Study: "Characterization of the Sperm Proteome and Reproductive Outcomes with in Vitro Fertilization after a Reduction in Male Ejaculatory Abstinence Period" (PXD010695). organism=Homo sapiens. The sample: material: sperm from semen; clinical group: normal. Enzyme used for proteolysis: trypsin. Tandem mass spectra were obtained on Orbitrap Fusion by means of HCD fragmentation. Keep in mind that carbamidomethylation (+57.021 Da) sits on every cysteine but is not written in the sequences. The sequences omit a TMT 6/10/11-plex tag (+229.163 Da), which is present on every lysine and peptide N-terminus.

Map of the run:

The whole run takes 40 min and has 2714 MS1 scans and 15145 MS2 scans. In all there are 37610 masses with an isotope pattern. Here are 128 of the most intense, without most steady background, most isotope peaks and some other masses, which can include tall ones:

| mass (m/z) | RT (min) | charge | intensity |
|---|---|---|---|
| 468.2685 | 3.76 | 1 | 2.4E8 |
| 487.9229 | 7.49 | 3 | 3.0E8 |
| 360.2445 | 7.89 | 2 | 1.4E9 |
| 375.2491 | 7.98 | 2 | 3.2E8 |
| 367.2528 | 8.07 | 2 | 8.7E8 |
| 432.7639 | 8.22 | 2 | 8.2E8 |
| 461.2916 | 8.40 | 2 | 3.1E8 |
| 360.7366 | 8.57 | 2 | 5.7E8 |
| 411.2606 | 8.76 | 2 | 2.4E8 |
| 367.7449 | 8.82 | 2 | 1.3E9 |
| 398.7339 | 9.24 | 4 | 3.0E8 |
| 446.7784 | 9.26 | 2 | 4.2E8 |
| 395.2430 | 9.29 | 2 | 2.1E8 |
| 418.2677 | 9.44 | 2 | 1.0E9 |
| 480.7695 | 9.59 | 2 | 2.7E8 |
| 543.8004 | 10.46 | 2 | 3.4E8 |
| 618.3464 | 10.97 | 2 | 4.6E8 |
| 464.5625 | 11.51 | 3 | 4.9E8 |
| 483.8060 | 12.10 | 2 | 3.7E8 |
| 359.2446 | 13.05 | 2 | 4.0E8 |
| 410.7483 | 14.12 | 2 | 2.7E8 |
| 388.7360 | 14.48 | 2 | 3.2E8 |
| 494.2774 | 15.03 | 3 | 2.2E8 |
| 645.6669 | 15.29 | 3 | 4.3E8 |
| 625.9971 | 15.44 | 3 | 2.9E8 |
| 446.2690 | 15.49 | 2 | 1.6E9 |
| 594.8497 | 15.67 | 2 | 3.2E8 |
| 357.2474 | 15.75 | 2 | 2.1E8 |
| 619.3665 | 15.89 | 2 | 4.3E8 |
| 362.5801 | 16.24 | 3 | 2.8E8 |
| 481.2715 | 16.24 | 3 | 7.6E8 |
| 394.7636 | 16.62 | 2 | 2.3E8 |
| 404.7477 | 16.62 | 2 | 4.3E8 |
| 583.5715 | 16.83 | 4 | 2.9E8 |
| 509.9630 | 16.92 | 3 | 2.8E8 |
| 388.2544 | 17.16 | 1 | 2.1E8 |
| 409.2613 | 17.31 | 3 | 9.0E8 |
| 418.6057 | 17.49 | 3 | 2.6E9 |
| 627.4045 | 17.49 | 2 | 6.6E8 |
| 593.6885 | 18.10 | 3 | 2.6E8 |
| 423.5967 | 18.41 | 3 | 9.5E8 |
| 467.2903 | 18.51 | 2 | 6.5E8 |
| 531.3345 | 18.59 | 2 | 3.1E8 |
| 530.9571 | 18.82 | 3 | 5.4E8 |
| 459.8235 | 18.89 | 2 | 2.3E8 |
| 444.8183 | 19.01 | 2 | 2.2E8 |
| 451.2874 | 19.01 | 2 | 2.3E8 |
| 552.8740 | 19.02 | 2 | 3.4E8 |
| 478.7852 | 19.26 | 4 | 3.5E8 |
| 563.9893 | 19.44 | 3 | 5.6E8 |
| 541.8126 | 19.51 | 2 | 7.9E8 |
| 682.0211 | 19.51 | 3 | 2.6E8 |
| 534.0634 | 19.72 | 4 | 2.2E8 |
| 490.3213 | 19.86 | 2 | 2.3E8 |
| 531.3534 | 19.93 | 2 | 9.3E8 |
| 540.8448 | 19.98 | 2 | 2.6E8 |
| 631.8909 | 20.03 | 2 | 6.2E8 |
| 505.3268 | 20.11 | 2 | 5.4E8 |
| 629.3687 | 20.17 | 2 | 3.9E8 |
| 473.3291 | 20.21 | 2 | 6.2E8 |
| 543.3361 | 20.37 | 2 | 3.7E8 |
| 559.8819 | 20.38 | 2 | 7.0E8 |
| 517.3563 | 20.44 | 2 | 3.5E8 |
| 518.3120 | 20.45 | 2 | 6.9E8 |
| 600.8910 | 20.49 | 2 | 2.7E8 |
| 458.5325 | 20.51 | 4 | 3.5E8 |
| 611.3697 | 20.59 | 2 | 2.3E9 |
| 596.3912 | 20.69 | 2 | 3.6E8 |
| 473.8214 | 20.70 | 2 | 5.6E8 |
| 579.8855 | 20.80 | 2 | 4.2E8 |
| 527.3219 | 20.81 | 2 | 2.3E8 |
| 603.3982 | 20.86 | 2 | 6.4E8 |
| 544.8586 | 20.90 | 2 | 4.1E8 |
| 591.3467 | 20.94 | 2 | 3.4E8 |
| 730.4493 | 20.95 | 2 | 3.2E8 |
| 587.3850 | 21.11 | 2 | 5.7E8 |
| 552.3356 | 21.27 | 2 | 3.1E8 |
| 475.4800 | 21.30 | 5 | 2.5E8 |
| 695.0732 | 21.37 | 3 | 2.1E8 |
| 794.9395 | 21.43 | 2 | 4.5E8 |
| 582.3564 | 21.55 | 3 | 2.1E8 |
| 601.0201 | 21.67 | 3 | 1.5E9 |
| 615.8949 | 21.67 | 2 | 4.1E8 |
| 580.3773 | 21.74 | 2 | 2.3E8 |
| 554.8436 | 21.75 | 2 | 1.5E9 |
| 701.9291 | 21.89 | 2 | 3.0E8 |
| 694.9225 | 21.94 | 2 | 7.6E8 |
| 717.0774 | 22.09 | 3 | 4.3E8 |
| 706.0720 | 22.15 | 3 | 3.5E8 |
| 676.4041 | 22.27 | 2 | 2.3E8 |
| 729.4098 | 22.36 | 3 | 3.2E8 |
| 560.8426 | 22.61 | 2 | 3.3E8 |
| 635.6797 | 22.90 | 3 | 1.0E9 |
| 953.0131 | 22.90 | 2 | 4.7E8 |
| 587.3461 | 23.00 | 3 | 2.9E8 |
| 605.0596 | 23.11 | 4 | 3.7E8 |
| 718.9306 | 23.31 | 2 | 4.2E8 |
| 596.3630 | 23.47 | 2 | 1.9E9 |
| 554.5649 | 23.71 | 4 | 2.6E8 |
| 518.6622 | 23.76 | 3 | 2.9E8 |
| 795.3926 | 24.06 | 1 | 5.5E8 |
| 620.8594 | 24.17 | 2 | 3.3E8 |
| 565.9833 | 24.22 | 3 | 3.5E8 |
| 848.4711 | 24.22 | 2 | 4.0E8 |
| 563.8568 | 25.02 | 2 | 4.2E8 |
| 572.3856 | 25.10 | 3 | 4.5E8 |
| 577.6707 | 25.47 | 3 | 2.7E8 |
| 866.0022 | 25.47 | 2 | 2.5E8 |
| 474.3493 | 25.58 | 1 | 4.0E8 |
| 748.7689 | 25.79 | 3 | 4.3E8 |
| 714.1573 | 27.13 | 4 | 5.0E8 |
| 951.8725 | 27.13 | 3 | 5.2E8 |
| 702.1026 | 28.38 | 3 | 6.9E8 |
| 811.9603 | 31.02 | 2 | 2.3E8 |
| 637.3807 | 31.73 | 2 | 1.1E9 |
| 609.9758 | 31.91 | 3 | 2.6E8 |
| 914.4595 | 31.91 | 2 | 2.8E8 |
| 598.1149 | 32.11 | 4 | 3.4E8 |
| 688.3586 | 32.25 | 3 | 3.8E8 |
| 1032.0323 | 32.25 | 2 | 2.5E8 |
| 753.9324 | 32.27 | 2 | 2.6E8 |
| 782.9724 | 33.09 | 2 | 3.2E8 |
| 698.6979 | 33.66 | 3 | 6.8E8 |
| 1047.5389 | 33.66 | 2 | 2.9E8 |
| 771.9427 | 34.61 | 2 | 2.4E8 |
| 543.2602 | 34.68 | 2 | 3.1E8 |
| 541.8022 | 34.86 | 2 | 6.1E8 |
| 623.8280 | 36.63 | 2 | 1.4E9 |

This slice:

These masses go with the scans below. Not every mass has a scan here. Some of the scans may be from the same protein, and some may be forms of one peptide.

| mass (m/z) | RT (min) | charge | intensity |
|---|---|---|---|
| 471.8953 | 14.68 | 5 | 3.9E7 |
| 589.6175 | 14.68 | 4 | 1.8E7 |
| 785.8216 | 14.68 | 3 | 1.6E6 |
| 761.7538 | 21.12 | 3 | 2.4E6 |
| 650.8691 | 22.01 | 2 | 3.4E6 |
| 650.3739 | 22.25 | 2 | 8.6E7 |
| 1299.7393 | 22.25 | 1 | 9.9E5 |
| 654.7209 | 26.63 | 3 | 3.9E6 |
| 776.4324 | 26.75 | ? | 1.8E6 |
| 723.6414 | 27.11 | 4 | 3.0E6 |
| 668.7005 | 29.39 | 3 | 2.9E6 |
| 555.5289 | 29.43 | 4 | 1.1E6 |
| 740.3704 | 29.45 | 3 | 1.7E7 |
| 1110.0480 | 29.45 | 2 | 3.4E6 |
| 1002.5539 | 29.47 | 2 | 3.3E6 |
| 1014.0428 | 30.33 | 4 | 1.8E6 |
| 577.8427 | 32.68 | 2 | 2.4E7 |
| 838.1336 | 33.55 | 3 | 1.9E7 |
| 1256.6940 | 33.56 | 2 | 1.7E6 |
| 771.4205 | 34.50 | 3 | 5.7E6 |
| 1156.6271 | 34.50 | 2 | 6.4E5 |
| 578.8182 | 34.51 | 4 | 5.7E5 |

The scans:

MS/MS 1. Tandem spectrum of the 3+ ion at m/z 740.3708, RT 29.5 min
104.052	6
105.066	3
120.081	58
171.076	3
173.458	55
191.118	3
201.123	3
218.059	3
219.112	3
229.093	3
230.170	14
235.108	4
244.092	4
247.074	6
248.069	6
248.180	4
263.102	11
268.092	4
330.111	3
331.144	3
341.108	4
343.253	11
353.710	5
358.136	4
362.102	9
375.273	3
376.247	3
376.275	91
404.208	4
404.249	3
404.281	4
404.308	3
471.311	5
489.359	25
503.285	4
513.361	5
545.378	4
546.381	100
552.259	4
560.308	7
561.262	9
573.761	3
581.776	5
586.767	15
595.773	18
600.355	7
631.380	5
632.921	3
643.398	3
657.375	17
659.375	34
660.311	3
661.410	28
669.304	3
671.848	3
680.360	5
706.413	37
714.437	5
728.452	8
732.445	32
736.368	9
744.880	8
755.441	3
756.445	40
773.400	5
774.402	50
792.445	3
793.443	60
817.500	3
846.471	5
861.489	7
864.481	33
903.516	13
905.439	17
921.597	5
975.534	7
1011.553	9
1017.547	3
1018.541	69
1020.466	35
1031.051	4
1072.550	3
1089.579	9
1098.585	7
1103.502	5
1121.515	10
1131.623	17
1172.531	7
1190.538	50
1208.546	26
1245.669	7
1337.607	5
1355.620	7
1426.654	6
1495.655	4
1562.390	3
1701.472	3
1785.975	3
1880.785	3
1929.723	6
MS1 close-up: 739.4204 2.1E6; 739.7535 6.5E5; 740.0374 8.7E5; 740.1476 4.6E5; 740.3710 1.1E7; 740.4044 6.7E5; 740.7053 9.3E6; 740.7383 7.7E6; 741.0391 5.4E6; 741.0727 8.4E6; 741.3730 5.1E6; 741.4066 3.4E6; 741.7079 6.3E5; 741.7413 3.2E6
Top candidate: LCGVDMDTSFASCGLK (very high, 99%)
Ions assigned: 104.052 -> imm(M); 120.081 -> imm(F); 191.118 -> int FA-CO; 218.059 -> int CG; 219.112 -> int FA; 230.170 -> intact tag; 235.108 -> int SF; 247.074 -> int DM; 248.069 -> int SC; 331.144 -> int CGL; 343.253 -> b1; 353.710 -> y4 2+; 362.102 -> int DMD; 376.275 -> y1; 489.359 -> y2; 503.285 -> b2; 546.381 -> y3; 560.308 -> b3; 631.380 -> a4; 659.375 -> b4; 706.413 -> y4; 774.402 -> b5; 793.443 -> y5; 846.471 -> y6-H2O; 864.481 -> y6; 905.439 -> b6; 1011.553 -> y7; 1020.466 -> b7; 1098.585 -> y8; 1103.502 -> b8-H2O; 1121.515 -> b8; 1190.538 -> b9-H2O; 1208.546 -> b9; 1337.607 -> b10-H2O; 1355.620 -> b10; 1426.654 -> b11

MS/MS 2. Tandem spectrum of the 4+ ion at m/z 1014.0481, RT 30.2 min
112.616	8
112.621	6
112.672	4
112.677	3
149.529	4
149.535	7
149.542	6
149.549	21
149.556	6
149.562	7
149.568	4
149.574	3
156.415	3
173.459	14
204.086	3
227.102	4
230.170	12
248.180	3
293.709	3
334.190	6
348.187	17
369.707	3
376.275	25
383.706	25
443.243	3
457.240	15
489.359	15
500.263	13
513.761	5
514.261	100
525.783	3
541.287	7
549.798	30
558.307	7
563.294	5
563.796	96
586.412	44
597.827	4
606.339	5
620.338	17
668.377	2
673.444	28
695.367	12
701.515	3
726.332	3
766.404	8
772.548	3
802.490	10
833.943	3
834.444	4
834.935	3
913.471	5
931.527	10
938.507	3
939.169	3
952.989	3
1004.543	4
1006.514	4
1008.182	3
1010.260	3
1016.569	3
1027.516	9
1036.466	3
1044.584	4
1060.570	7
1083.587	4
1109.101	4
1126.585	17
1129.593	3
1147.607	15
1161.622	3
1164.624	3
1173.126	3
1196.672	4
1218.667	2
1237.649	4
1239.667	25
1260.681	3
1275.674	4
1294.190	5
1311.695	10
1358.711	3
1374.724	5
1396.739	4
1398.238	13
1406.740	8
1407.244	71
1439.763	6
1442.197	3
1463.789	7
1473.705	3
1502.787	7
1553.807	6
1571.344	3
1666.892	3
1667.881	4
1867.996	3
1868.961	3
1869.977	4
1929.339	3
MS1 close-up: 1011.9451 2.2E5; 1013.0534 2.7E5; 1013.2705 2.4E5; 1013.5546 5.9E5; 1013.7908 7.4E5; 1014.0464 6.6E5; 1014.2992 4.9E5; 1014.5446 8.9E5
Top candidate: AQEHAFNVIPELEQEKLDQNLSEEESPIK as its M+1 isotope (very high, 99%)
Ions assigned: 227.102 -> int PE; 230.170 -> intact tag; 293.709 -> y3 2+; 348.187 -> b4 2+; 376.275 -> y1; 383.706 -> b5 2+; 457.240 -> b6 2+; 489.359 -> y2; 514.261 -> b7 2+; 541.287 -> b3-NH3; 558.307 -> b3; 563.796 -> b8 2+; 586.412 -> y3; 620.338 -> b9 2+; 673.444 -> y4; 695.367 -> b4; 726.332 -> int PELEQE; 766.404 -> b5; 802.490 -> y5; 913.471 -> b6; 931.527 -> y6; 938.507 -> y20 3+; 1027.516 -> b7; 1044.584 -> y14 2+; 1060.570 -> y7; 1109.101 -> y15 2+; 1126.585 -> b8; 1129.593 -> y8-H2O; 1147.607 -> y8; 1161.622 -> b16 2+; 1164.624 -> y16-NH3 2+; 1173.126 -> y16 2+; 1237.649 -> y17 2+; 1239.667 -> b9; 1260.681 -> y9; 1275.674 -> b18 2+; 1294.190 -> y18 2+; 1358.711 -> y19 2+; 1374.724 -> y10; 1396.739 -> b20 2+; 1398.238 -> y20-H2O 2+; 1407.244 -> y20 2+; 1463.789 -> y21 2+; 1502.787 -> y11

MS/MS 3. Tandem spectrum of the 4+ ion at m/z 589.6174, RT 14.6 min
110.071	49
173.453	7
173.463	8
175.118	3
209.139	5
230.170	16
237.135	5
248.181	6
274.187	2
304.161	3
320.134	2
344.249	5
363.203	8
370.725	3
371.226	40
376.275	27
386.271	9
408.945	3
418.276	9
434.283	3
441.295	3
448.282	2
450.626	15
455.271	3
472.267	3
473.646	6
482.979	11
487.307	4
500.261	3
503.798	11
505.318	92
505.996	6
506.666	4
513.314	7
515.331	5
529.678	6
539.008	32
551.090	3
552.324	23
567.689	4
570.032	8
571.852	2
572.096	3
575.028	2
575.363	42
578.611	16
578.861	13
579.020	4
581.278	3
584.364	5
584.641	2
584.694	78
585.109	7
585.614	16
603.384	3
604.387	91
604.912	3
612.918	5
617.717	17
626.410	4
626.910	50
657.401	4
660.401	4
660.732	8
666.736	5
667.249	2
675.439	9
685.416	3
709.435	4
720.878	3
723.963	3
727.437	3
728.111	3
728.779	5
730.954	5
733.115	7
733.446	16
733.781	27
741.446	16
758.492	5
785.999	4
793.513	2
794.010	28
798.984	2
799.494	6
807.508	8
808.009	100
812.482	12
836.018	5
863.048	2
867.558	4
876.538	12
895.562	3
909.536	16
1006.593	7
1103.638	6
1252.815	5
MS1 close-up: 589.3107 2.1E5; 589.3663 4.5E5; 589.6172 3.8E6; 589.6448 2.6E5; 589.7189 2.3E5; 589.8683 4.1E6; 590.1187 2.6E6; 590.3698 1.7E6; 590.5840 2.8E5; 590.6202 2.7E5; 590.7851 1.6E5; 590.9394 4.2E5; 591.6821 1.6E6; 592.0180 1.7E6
Top candidate: RPTTPIKPPPAHVEK (very high, 99%)
Ions assigned: 110.071 -> imm(H); 209.139 -> int HV-CO; 230.170 -> intact tag; 237.135 -> int HV; 363.203 -> int PPPA; 371.226 -> y4 2+; 376.275 -> y1; 386.271 -> b1; 418.276 -> b7 3+; 448.282 -> b6 2+; 450.626 -> b8 3+; 455.271 -> y6 2+; 482.979 -> b9 3+; 487.307 -> y2-H2O; 500.261 -> int PPPAH; 503.798 -> y7 2+; 505.318 -> y2; 515.331 -> b10 3+; 539.008 -> b11 3+; 552.324 -> y8 2+; 584.694 -> b12 3+; 585.109 -> precursor-H2O 4+; 604.387 -> y3; 617.717 -> b13 3+; 626.910 -> b7 2+; 657.401 -> y14 3+; 660.732 -> b14 3+; 675.439 -> b8 2+; 685.416 -> b4; 723.963 -> b9 2+; 730.954 -> y9 2+; 741.446 -> y4; 799.494 -> b11-NH3 2+; 808.009 -> b11 2+; 812.482 -> y5; 836.018 -> y11 2+; 867.558 -> a6; 876.538 -> b12 2+; 895.562 -> b6; 909.536 -> y6; 1006.593 -> y7; 1103.638 -> y8; 1252.815 -> b7

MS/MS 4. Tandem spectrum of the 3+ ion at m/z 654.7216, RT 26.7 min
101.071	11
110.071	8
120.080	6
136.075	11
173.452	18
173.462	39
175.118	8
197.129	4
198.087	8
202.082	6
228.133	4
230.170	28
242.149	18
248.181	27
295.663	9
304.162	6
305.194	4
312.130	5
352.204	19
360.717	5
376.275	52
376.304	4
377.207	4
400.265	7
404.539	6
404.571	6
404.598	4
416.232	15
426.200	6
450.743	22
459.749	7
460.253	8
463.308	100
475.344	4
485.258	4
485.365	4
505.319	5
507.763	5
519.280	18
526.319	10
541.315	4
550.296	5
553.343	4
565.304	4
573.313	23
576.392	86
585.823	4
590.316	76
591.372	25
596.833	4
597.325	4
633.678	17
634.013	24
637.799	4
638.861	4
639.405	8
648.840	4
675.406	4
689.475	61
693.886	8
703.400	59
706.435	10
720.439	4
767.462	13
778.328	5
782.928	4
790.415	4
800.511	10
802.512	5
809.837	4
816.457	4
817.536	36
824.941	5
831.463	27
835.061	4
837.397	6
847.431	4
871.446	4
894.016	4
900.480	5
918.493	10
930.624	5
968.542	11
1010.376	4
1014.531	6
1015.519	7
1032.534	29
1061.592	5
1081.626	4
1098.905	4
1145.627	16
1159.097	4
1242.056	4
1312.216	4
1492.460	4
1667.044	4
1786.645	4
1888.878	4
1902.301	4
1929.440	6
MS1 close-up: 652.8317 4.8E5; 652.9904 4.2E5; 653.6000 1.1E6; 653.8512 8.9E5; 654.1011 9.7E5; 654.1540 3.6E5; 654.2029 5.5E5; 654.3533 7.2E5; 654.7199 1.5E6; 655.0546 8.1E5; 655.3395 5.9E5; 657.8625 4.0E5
Top candidate: M(+15.99)AAALQSNIQLISK (very high, 99%)
Ions assigned: 101.071 -> imm(Q); 202.082 -> int SN; 228.133 -> int NI; 230.170 -> intact tag; 242.149 -> int LQ; 376.275 -> y1; 377.207 -> b1; 400.265 -> y5-H2O 2+; 463.308 -> y2; 519.280 -> b3; 526.319 -> b4-CH4SO; 576.392 -> y3; 590.316 -> b4; 639.405 -> b5-CH4SO; 675.406 -> a5; 689.475 -> y4; 703.400 -> b5; 767.462 -> b6-CH4SO; 800.511 -> y5-NH3; 817.536 -> y5; 831.463 -> b6; 900.480 -> b7-H2O; 918.493 -> b7; 930.624 -> y6; 968.542 -> b8-CH4SO; 1014.531 -> b8-H2O; 1032.534 -> b8; 1081.626 -> b9-CH4SO; 1145.627 -> b9

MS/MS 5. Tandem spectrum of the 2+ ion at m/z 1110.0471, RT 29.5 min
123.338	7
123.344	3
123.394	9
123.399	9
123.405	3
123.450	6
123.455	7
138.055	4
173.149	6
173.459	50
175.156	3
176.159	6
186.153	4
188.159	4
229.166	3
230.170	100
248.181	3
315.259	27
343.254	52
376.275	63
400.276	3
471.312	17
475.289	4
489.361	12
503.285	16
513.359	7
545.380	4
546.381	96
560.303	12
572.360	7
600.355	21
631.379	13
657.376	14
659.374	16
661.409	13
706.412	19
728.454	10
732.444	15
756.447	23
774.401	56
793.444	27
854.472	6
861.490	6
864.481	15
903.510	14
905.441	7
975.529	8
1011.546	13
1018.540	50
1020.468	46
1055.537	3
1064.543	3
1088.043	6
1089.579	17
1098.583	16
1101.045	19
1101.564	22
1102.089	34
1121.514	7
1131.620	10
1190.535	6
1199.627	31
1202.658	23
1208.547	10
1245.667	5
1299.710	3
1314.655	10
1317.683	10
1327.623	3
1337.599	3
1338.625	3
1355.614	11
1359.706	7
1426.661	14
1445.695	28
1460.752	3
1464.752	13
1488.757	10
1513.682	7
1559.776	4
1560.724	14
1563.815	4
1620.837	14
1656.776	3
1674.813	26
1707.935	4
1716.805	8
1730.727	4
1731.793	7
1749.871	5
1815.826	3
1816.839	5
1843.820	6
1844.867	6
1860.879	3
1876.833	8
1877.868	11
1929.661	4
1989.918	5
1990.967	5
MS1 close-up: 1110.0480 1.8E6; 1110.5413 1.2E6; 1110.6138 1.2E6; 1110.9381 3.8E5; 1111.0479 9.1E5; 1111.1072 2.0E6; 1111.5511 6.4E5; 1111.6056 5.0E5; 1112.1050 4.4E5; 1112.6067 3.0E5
Same neutral mass as scan 1, at another charge and at about the same time. Shared peaks include scan 1's y1, y2, y3, y4, y5, y6, y7 and y8.
Top candidate: LCGVDMDTSFASCGLK (very high, 99%)
Ions assigned: 230.170 -> intact tag; 315.259 -> a1; 343.254 -> b1; 376.275 -> y1; 475.289 -> a2; 489.361 -> y2; 503.285 -> b2; 546.381 -> y3; 560.303 -> b3; 631.379 -> a4; 659.374 -> b4; 706.412 -> y4; 774.401 -> b5; 793.444 -> y5; 864.481 -> y6; 905.441 -> b6; 1011.546 -> y7; 1020.468 -> b7; 1098.583 -> y8; 1101.045 -> precursor-H2O 2+; 1121.514 -> b8; 1190.535 -> b9-H2O; 1199.627 -> y9; 1208.547 -> b9; 1314.655 -> y10; 1327.623 -> a10; 1337.599 -> b10-H2O; 1355.614 -> b10; 1426.661 -> b11; 1445.695 -> y11; 1513.682 -> b12; 1560.724 -> y12; 1716.805 -> y14; 1730.727 -> b14; 1815.826 -> a15; 1816.839 -> a15 isotope; 1843.820 -> b15; 1876.833 -> y15

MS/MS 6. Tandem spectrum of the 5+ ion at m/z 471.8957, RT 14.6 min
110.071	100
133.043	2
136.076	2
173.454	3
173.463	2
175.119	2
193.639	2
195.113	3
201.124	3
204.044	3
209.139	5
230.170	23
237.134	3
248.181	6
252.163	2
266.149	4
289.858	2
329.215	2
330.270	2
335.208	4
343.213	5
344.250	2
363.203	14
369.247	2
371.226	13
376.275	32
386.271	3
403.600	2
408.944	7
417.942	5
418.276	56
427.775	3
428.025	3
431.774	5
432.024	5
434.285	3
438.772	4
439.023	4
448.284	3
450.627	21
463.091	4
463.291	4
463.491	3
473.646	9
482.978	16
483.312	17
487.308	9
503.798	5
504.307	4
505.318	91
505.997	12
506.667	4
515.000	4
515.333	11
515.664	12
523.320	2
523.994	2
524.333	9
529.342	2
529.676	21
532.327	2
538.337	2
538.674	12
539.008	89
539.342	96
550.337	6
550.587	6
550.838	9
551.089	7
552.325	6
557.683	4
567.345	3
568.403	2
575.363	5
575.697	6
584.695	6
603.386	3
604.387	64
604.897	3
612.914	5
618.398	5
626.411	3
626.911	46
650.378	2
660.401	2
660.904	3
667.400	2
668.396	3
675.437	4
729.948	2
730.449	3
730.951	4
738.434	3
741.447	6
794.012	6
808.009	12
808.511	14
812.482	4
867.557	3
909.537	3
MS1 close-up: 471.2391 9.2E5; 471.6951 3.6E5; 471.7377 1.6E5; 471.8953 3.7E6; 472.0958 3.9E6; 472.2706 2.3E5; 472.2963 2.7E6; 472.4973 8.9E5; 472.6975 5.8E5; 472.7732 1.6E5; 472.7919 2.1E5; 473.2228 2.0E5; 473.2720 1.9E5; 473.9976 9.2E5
The same neutral mass as scan 3, in a different charge state and at about the same time. Shared peaks include that scan's y3, y4, y4 2+, y5, y6, y7 2+, y8 2+ and y9 2+.
Top candidate: RPTTPIKPPPAHVEK (very high, 99%)
Ions assigned: 110.071 -> imm(H); 193.639 -> b1 2+; 195.113 -> int PP; 209.139 -> int HV-CO; 230.170 -> intact tag; 237.134 -> int HV; 266.149 -> int PPA; 343.213 -> b4 2+; 363.203 -> int PPPA; 371.226 -> y4 2+; 376.275 -> y1; 386.271 -> b1; 418.276 -> b7 3+; 448.284 -> b6 2+; 450.627 -> b8 3+; 482.978 -> b9 3+; 483.312 -> b9 3+ isotope; 487.308 -> y2-H2O; 503.798 -> y7 2+; 505.318 -> y2; 515.333 -> b10 3+; 515.664 -> b10 3+ isotope; 539.008 -> b11 3+; 539.342 -> b11 3+ isotope; 552.325 -> y8 2+; 557.683 -> y11 3+; 567.345 -> b3-NH3; 568.403 -> int PIK; 584.695 -> b12 3+; 604.387 -> y3; 618.398 -> b7-NH3 2+; 626.911 -> b7 2+; 668.396 -> b4-NH3; 675.437 -> b8 2+; 730.951 -> y9 2+; 741.447 -> y4; 808.009 -> b11 2+; 808.511 -> b11 2+ isotope; 812.482 -> y5; 909.537 -> y6

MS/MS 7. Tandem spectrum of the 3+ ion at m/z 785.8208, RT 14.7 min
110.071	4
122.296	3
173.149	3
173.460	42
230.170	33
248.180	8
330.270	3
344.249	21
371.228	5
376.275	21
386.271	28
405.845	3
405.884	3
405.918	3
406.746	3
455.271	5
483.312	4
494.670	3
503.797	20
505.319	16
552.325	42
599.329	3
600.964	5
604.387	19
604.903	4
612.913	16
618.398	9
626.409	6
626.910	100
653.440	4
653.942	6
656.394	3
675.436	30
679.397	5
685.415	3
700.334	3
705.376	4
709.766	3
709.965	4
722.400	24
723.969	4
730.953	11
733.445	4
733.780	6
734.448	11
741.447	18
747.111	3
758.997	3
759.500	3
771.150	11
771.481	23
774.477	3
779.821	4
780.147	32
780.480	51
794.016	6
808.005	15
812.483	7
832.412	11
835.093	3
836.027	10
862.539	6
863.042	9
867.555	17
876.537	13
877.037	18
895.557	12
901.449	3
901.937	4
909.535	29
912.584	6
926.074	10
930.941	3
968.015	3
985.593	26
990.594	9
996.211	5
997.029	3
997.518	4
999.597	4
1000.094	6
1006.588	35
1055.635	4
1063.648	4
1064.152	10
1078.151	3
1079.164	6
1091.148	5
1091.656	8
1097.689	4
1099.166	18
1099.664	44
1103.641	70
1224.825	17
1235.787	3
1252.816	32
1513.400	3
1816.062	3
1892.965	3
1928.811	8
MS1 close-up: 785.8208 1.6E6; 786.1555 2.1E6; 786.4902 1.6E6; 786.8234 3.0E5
Same neutral mass as scan 3, at another charge and at about the same time. The peaks in common include that scan's y6, y6 2+, y7, y7 2+, y8, y8 2+, y9 2+ and y11 2+.
Top candidate: RPTTPIKPPPAHVEK (very high, 99%)
Ions assigned: 110.071 -> imm(H); 230.170 -> intact tag; 371.228 -> y4 2+; 376.275 -> y1; 386.271 -> b1; 406.746 -> y5 2+; 455.271 -> y6 2+; 503.797 -> y7 2+; 505.319 -> y2; 552.325 -> y8 2+; 599.329 -> int PPPAHV; 604.387 -> y3; 618.398 -> b7-NH3 2+; 626.910 -> b7 2+; 675.436 -> b8 2+; 685.415 -> b4; 723.969 -> b9 2+; 730.953 -> y9 2+; 741.447 -> y4; 779.821 -> precursor-H2O 3+; 780.147 -> precursor-NH3 3+; 780.480 -> precursor-NH3 3+ isotope; 808.005 -> b11 2+; 812.483 -> y5; 836.027 -> y11 2+; 867.555 -> int PTTPIK; 876.537 -> b12 2+; 877.037 -> b12 2+ isotope; 895.557 -> b6; 909.535 -> y6; 926.074 -> b13 2+; 985.593 -> y14 2+; 990.594 -> b14 2+; 1006.588 -> y7; 1103.641 -> y8; 1224.825 -> a7; 1235.787 -> b7-NH3; 1252.816 -> b7

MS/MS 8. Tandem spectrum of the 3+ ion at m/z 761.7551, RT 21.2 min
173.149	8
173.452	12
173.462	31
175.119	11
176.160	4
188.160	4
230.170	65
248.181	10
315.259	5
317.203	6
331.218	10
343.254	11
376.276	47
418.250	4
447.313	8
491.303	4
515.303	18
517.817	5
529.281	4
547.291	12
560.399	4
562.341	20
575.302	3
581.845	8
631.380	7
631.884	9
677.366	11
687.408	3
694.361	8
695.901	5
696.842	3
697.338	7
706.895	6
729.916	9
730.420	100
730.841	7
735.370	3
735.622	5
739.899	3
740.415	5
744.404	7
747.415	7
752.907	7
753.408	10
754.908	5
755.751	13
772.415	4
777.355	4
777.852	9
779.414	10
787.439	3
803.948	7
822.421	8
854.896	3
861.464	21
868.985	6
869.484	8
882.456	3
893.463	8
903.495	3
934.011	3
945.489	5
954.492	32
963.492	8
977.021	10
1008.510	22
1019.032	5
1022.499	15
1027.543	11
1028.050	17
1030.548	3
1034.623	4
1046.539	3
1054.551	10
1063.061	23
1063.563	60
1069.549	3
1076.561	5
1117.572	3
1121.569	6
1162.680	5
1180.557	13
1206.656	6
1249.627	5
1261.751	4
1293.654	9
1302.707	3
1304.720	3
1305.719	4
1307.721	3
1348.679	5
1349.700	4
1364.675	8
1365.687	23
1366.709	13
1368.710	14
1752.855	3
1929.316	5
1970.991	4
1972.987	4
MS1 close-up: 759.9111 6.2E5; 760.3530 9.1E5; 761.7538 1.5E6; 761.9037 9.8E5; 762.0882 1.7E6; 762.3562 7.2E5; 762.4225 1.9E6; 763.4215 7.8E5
Top candidate: TSEFQAEVQKDADK (very high, 99%)
Ions assigned: 230.170 -> intact tag; 331.218 -> b1; 376.276 -> y1; 418.250 -> b2; 491.303 -> y2; 517.817 -> y5 2+; 529.281 -> b3-H2O; 547.291 -> b3; 562.341 -> y3; 581.845 -> y6 2+; 631.380 -> y7 2+; 631.884 -> y7 2+ isotope; 677.366 -> y4; 694.361 -> b4; 695.901 -> y8 2+; 755.751 -> precursor-H2O 3+; 803.948 -> b10 2+; 822.421 -> b5; 861.464 -> b11 2+; 868.985 -> y11 2+; 869.484 -> y11 2+ isotope; 893.463 -> b6; 945.489 -> b13-H2O 2+; 954.492 -> b13 2+; 977.021 -> y13 2+; 1022.499 -> b7; 1034.623 -> y5; 1121.569 -> b8; 1162.680 -> y6; 1249.627 -> b9; 1261.751 -> y7

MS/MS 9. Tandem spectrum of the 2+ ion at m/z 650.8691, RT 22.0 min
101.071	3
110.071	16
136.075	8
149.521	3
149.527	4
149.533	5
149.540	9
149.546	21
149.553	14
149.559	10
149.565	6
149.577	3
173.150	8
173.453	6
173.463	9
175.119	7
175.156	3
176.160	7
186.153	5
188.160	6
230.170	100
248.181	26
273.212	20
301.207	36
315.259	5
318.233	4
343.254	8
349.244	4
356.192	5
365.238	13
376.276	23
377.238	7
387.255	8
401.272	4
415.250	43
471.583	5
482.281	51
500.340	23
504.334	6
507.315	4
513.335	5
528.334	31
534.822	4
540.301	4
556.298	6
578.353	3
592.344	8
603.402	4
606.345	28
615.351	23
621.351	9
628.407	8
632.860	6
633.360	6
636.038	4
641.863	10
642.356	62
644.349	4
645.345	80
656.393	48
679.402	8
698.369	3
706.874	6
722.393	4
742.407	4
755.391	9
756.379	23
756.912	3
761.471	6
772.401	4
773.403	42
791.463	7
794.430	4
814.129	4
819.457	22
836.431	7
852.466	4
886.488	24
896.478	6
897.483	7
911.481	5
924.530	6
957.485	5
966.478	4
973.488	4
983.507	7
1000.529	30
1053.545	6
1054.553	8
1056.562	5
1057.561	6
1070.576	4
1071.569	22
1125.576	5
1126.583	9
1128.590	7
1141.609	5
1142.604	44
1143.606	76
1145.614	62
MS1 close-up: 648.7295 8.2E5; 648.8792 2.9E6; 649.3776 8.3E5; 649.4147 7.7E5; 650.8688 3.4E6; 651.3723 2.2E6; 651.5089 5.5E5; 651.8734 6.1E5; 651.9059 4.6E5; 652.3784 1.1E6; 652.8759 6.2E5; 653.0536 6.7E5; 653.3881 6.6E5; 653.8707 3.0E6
Top candidate: LYDTAMK as its M+1 isotope (moderate, 70%)
Ions assigned: 136.075 -> imm(Y); 230.170 -> intact tag; 315.259 -> a1; 343.254 -> b1; 376.276 -> y1; 507.315 -> y2; 578.353 -> y3; 621.351 -> b3; 641.863 -> precursor-NH3 2+; 679.402 -> y4; 722.393 -> b4; 794.430 -> y5; 957.485 -> y6

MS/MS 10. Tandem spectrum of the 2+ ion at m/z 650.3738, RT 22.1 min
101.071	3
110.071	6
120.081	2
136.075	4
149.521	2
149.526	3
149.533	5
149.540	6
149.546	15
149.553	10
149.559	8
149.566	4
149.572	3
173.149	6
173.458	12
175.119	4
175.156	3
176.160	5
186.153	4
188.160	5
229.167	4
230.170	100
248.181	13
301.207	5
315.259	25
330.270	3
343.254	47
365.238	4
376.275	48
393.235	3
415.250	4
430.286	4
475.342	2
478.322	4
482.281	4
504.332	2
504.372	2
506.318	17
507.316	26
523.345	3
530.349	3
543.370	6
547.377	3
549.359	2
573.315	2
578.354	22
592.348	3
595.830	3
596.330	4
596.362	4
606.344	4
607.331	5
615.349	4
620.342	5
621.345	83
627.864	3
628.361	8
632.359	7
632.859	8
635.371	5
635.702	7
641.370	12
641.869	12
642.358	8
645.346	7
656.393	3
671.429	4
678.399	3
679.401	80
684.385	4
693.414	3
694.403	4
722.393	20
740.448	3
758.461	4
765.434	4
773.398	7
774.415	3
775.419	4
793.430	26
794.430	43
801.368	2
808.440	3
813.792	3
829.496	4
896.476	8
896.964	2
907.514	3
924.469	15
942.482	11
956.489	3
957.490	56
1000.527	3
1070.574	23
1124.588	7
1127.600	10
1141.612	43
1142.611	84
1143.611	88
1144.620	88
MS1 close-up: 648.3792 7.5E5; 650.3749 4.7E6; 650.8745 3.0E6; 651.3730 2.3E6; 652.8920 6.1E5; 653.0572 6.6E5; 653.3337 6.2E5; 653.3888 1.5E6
Top candidate: LYDTAMK (very high, 99%)
Ions assigned: 136.075 -> imm(Y); 230.170 -> intact tag; 315.259 -> a1; 343.254 -> b1; 376.275 -> y1; 478.322 -> a2; 506.318 -> b2; 507.316 -> y2; 578.354 -> y3; 621.345 -> b3; 641.370 -> precursor-H2O 2+; 641.869 -> precursor-H2O 2+ isotope; 679.401 -> y4; 722.393 -> b4; 765.434 -> a5; 775.419 -> b5-H2O; 793.430 -> b5; 794.430 -> y5; 896.476 -> a6; 924.469 -> b6; 957.490 -> y6

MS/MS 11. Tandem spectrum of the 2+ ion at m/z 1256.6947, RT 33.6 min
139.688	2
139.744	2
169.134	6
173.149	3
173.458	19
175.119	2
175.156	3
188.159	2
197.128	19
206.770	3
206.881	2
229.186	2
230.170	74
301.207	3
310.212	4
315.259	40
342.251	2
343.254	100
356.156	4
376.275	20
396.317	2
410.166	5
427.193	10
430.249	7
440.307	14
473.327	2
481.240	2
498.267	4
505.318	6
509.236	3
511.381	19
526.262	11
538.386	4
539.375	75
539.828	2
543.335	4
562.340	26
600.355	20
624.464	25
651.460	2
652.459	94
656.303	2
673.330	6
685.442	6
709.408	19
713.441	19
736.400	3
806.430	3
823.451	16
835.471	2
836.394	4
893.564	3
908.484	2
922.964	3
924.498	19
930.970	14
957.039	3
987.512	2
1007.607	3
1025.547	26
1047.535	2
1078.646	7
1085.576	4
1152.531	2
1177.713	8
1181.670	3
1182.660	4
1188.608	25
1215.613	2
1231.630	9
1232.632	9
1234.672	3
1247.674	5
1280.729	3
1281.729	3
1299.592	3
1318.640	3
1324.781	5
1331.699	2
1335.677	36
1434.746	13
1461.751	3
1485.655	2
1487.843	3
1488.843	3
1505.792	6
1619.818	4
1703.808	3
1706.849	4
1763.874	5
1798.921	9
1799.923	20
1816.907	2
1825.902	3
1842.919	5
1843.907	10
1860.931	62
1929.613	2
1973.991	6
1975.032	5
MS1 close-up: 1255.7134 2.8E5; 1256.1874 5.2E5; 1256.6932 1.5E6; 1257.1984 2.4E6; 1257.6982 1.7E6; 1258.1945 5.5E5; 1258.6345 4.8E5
Top candidate: LPVIPGSNAVFYTTNFGEK (very high, 99%)
Ions assigned: 169.134 -> int PV-CO; 197.128 -> int PV; 230.170 -> intact tag; 310.212 -> int PVI; 315.259 -> a1; 343.254 -> b1; 356.156 -> int PGSN; 376.275 -> y1; 427.193 -> int PGSNA; 440.307 -> b2; 505.318 -> y2; 511.381 -> a3; 526.262 -> int PGSNAV; 539.375 -> b3; 562.340 -> y3; 624.464 -> a4; 652.459 -> b4; 709.408 -> y4; 806.430 -> y5-NH3; 823.451 -> y5; 893.564 -> b7; 924.498 -> y6; 930.970 -> y15 2+; 987.512 -> y16 2+; 1007.607 -> b8; 1025.547 -> y7; 1078.646 -> b9; 1085.576 -> y18 2+; 1177.713 -> b10; 1188.608 -> y8; 1318.640 -> y9-NH3; 1324.781 -> b11; 1335.677 -> y9; 1434.746 -> y10; 1487.843 -> b12; 1488.843 -> b12 isotope; 1505.792 -> y11; 1619.818 -> y12; 1706.849 -> y13; 1763.874 -> y14; 1842.919 -> y15-H2O; 1843.907 -> y15-NH3; 1860.931 -> y15

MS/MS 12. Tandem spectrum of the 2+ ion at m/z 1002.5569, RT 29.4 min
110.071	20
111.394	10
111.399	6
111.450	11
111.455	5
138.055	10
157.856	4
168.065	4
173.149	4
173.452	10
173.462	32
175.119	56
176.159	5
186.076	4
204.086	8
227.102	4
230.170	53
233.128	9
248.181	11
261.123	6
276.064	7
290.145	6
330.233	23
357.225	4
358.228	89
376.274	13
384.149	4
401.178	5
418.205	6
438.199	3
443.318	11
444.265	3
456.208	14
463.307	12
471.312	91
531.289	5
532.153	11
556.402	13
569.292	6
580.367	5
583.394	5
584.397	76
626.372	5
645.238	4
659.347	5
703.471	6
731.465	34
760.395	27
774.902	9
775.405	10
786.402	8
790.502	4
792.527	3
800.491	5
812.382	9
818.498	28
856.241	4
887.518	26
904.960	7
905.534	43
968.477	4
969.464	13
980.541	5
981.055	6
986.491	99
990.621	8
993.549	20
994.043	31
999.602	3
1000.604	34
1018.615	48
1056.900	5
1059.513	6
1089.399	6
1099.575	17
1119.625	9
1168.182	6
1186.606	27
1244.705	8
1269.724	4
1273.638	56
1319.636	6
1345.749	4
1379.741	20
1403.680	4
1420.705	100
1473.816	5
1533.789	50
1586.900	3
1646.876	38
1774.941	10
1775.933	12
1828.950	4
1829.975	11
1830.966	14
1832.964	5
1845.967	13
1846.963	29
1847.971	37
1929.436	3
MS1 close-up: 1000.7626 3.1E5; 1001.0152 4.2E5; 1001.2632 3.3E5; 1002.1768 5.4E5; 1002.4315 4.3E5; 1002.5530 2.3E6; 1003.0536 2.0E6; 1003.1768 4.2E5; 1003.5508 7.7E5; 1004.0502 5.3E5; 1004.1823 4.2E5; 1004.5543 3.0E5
Top candidate: QLIFSSIPETQIQDR (very high, 99%)
Ions assigned: 175.119 -> y1; 227.102 -> int PE; 230.170 -> intact tag; 290.145 -> y2; 330.233 -> a1; 358.228 -> b1; 401.178 -> y3-NH3; 418.205 -> y3; 443.318 -> a2; 456.208 -> int PETQ; 471.312 -> b2; 531.289 -> y4; 556.402 -> a3; 569.292 -> int PETQI; 584.397 -> b3; 659.347 -> y5; 703.471 -> a4; 731.465 -> b4; 760.395 -> y6; 790.502 -> a5; 800.491 -> b5-H2O; 818.498 -> b5; 887.518 -> b6-H2O; 905.534 -> b6; 968.477 -> y8-H2O; 969.464 -> y8-NH3; 986.491 -> y8; 990.621 -> a7; 993.549 -> precursor-H2O 2+; 994.043 -> precursor-NH3 2+; 1000.604 -> b7-H2O; 1018.615 -> b7; 1099.575 -> y9; 1186.606 -> y10; 1244.705 -> b9; 1273.638 -> y11; 1345.749 -> b10; 1403.680 -> y12-NH3; 1420.705 -> y12; 1473.816 -> b11; 1533.789 -> y13; 1586.900 -> b12; 1646.876 -> y14; 1829.975 -> b14; 1830.966 -> b14 isotope

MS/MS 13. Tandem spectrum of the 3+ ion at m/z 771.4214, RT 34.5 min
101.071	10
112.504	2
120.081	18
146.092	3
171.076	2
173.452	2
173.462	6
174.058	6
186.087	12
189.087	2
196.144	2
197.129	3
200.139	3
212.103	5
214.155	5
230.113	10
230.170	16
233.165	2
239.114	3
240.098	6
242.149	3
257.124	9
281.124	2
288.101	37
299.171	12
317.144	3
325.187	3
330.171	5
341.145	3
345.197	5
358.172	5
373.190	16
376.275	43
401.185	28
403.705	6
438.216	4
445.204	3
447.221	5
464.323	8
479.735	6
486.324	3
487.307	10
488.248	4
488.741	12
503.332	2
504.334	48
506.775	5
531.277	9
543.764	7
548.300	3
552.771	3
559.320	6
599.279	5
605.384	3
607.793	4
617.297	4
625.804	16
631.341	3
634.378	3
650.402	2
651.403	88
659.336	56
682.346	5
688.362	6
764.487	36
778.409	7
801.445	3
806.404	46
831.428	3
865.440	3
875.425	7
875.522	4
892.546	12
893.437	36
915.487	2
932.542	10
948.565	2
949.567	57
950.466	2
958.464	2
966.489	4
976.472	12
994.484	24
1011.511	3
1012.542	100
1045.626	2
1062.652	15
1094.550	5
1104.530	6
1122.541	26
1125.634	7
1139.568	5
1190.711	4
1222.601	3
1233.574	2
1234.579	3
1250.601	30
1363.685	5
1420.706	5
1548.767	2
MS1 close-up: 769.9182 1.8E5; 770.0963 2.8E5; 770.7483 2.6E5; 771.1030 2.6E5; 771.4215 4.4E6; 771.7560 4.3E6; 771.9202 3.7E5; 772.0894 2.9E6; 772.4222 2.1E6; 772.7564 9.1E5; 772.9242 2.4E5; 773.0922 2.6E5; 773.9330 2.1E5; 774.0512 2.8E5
Top candidate: DWQFSTQQIGQLFQK (very high, 99%)
Ions assigned: 101.071 -> imm(Q); 120.081 -> imm(F); 171.076 -> int ST-H2O; 186.087 -> int GQ; 189.087 -> int ST; 212.103 -> int TQ-H2O; 214.155 -> int QI-CO; 230.113 -> int TQ; 230.170 -> intact tag; 242.149 -> int QI; 257.124 -> int QQ; 299.171 -> int QIG; 317.144 -> int STQ; 345.197 -> b1; 358.172 -> int TQQ; 376.275 -> y1; 445.204 -> int STQQ; 486.324 -> y2-H2O; 487.307 -> y2-NH3; 504.334 -> y2; 531.277 -> b2; 631.341 -> a3; 634.378 -> y3-NH3; 651.403 -> y3; 659.336 -> b3; 764.487 -> y4; 778.409 -> a4; 806.404 -> b4; 865.440 -> a5; 875.425 -> b5-H2O; 875.522 -> y5-NH3; 892.546 -> y5; 893.437 -> b5; 932.542 -> y6-NH3; 949.567 -> y6; 966.489 -> a6; 976.472 -> b6-H2O; 994.484 -> b6; 1045.626 -> y7-NH3; 1062.652 -> y7; 1094.550 -> a7; 1104.530 -> b7-H2O; 1122.541 -> b7; 1190.711 -> y8; 1222.601 -> a8; 1233.574 -> b8-NH3; 1234.579 -> b8-NH3 isotope; 1250.601 -> b8; 1363.685 -> b9; 1420.706 -> b10; 1548.767 -> b11

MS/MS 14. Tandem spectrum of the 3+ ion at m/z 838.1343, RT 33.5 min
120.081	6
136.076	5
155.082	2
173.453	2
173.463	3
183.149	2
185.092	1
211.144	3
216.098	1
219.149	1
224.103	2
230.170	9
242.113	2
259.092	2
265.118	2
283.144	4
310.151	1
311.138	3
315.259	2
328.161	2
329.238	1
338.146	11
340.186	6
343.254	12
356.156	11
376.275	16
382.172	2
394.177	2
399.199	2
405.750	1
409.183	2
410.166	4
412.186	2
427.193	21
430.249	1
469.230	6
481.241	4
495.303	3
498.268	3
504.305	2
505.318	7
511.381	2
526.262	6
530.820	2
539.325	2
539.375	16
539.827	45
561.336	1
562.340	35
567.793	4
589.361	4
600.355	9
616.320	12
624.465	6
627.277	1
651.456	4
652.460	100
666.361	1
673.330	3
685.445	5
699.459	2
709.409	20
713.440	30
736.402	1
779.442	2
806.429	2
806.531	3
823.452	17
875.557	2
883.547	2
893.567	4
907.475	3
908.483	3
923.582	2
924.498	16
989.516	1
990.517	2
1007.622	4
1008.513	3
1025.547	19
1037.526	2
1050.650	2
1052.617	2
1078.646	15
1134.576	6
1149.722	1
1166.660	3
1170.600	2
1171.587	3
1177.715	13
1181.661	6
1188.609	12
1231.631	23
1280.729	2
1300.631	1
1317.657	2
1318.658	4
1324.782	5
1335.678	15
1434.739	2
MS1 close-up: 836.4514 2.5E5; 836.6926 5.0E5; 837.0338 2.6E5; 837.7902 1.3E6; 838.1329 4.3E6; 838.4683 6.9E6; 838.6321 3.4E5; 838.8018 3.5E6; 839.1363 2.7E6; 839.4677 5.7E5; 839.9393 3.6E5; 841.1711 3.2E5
Same neutral mass as scan 11, in a different charge state and at about the same time. The peaks in common include that scan's y3, y4, y5, y6, y7, y8, y9 and y10.
Top candidate: LPVIPGSNAVFYTTNFGEK (very high, 99%)
Ions assigned: 120.081 -> imm(F); 136.076 -> imm(Y); 155.082 -> int PG; 183.149 -> int IP-CO; 211.144 -> int IP; 216.098 -> int TN; 224.103 -> int PGS-H2O; 230.170 -> intact tag; 242.113 -> int PGS; 265.118 -> int YT; 283.144 -> int FY-CO; 311.138 -> int FY; 315.259 -> a1; 343.254 -> b1; 356.156 -> int PGSN; 376.275 -> y1; 394.177 -> int FYT-H2O; 412.186 -> int FYT; 427.193 -> int PGSNA; 481.241 -> int AVFY; 505.318 -> y2; 511.381 -> a3; 526.262 -> int PGSNAV; 539.375 -> b3; 562.340 -> y3; 624.465 -> a4; 652.460 -> b4; 709.409 -> y4; 806.429 -> y5-NH3; 806.531 -> b6; 823.452 -> y5; 875.557 -> b7-H2O; 893.567 -> b7; 907.475 -> y6-NH3; 924.498 -> y6; 1008.513 -> y7-NH3; 1025.547 -> y7; 1050.650 -> a9; 1078.646 -> b9; 1149.722 -> a10; 1170.600 -> y8-H2O; 1171.587 -> y8-NH3; 1177.715 -> b10; 1188.609 -> y8; 1317.657 -> y9-H2O; 1318.658 -> y9-NH3; 1324.782 -> b11; 1335.678 -> y9; 1434.739 -> y10

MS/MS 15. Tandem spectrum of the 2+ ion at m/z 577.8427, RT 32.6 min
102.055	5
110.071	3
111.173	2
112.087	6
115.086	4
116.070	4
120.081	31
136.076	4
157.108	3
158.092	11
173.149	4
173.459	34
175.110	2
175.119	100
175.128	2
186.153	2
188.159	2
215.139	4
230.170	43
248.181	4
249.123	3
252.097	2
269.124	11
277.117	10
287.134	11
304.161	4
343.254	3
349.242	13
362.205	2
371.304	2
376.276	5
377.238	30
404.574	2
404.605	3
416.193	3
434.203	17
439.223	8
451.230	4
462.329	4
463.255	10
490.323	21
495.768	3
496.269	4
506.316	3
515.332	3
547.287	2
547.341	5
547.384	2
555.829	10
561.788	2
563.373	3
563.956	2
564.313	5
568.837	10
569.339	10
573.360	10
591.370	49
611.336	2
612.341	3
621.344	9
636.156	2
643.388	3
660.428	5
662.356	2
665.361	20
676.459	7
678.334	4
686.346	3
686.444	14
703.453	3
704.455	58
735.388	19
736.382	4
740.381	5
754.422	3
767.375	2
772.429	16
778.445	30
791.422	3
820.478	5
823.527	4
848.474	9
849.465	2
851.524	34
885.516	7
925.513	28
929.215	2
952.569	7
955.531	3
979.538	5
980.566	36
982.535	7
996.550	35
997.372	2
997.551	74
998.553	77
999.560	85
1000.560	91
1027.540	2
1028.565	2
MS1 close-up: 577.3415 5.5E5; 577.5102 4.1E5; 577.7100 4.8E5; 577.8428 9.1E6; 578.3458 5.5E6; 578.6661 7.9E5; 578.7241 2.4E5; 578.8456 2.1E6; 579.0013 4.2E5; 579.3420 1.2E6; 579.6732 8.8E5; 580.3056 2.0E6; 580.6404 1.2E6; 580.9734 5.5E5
Top candidate: FITIFER (very high, 99%)
Ions assigned: 102.055 -> imm(E); 112.087 -> imm(R-NH3); 120.081 -> imm(F); 157.108 -> y1-H2O; 158.092 -> y1-NH3; 175.119 -> y1; 215.139 -> int IT; 230.170 -> intact tag; 249.123 -> int FE-CO; 277.117 -> int FE; 287.134 -> y2-NH3; 304.161 -> y2; 349.242 -> a1; 362.205 -> int TIF; 377.238 -> b1; 434.203 -> y3-NH3; 451.230 -> y3; 462.329 -> a2; 490.323 -> b2; 547.287 -> y4-NH3; 563.373 -> a3; 564.313 -> y4; 568.837 -> precursor-H2O 2+; 569.339 -> precursor-H2O 2+ isotope; 573.360 -> b3-H2O; 591.370 -> b3; 665.361 -> y5; 676.459 -> a4; 686.444 -> b4-H2O; 704.455 -> b4; 778.445 -> y6; 823.527 -> a5; 851.524 -> b5; 952.569 -> a6; 980.566 -> b6

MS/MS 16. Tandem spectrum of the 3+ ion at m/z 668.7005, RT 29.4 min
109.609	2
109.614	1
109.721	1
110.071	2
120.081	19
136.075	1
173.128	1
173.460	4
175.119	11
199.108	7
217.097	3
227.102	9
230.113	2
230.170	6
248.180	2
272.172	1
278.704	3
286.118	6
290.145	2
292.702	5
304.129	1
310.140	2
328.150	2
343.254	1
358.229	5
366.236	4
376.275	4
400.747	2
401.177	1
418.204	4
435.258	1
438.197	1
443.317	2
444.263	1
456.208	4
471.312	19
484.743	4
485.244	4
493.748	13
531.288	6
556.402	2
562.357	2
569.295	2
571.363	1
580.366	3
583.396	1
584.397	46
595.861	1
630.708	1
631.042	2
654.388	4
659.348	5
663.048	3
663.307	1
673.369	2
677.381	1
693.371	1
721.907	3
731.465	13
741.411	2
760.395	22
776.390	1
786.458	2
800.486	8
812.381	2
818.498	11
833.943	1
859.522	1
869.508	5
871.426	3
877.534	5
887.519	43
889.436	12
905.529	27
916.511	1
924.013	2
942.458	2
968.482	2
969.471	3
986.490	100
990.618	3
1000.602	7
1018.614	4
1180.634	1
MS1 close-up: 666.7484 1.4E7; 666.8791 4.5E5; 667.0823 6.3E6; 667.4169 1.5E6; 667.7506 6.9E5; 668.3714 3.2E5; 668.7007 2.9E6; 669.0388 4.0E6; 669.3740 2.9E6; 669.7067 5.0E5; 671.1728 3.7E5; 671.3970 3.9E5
Same neutral mass as scan 12, in a different charge state and at about the same time. Recurring here: that scan's b7, y1, y2, y3, y4, y5, y6 and y8.
Top candidate: QLIFSSIPETQIQDR (high, 90%)
Ions assigned: 120.081 -> imm(F); 175.119 -> y1; 199.108 -> int PE-CO; 227.102 -> int PE; 230.113 -> int TQ; 230.170 -> intact tag; 290.145 -> y2; 310.140 -> int PET-H2O; 328.150 -> int PET; 358.229 -> b1; 401.177 -> y3-NH3; 418.204 -> y3; 443.317 -> a2; 456.208 -> int PETQ; 471.312 -> b2; 484.743 -> y8-H2O 2+; 485.244 -> y8-H2O 2+ isotope; 493.748 -> y8 2+; 531.288 -> y4; 556.402 -> a3; 569.295 -> int PETQI; 584.397 -> b3; 659.348 -> y5; 731.465 -> b4; 760.395 -> y6; 800.486 -> b5-H2O; 818.498 -> b5; 871.426 -> y7-H2O; 877.534 -> a6; 887.519 -> b6-H2O; 889.436 -> y7; 905.529 -> b6; 968.482 -> y8-H2O; 969.471 -> y8-NH3; 986.490 -> y8; 990.618 -> a7; 1000.602 -> b7-H2O; 1018.614 -> b7

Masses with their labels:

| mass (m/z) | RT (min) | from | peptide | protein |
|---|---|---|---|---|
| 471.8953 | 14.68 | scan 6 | RPTTPIKPPPAHVEK | FSIP2 |
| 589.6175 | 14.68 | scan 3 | RPTTPIKPPPAHVEK | FSIP2 |
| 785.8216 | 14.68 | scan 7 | RPTTPIKPPPAHVEK | FSIP2 |
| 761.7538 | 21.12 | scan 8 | TSEFQAEVQKDADK | FSIP2 |
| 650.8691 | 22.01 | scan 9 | LYDTAMK as its M+1 isotope (uncertain) | FSIP2, if the peptide is right |
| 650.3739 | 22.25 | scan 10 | LYDTAMK | FSIP2 |
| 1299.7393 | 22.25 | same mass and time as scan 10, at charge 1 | LYDTAMK | FSIP2 |
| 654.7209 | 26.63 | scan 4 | M(+15.99)AAALQSNIQLISK | FSIP2 |
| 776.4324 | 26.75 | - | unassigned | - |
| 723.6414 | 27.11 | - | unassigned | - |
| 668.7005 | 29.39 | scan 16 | QLIFSSIPETQIQDR | FSIP2 |
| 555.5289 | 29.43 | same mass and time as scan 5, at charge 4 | LCGVDMDTSFASCGLK | FSIP2 |
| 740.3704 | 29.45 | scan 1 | LCGVDMDTSFASCGLK | FSIP2 |
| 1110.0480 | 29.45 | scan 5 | LCGVDMDTSFASCGLK | FSIP2 |
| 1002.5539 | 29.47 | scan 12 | QLIFSSIPETQIQDR | FSIP2 |
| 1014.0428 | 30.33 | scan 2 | AQEHAFNVIPELEQEKLDQNLSEEESPIK as its M+1 isotope | FSIP2 |
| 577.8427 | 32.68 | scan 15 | FITIFER | FSIP2 |
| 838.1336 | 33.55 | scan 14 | LPVIPGSNAVFYTTNFGEK | FSIP2 |
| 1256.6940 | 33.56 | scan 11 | LPVIPGSNAVFYTTNFGEK | FSIP2 |
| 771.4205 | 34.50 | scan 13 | DWQFSTQQIGQLFQK | FSIP2 |
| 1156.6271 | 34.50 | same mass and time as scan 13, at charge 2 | DWQFSTQQIGQLFQK | FSIP2 |
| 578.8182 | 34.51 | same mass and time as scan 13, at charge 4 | DWQFSTQQIGQLFQK | FSIP2 |

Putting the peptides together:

- Scans 1, 2, 3, 4, 5, 6, 7, 8, 10, 11, 12, 13, 14, 15 and 16: 10 peptides of Fibrous sheath-interacting protein 2 (FSIP2, Q5CZC0). These scans cover residues 57-75, 594-608, 1472-1485, 1495-1510, 3656-3670, 5201-5214, 5797-5811, 5824-5830, 6492-6520 and 6840-6846 of its 6907 residues. Scan 9 may belong here too.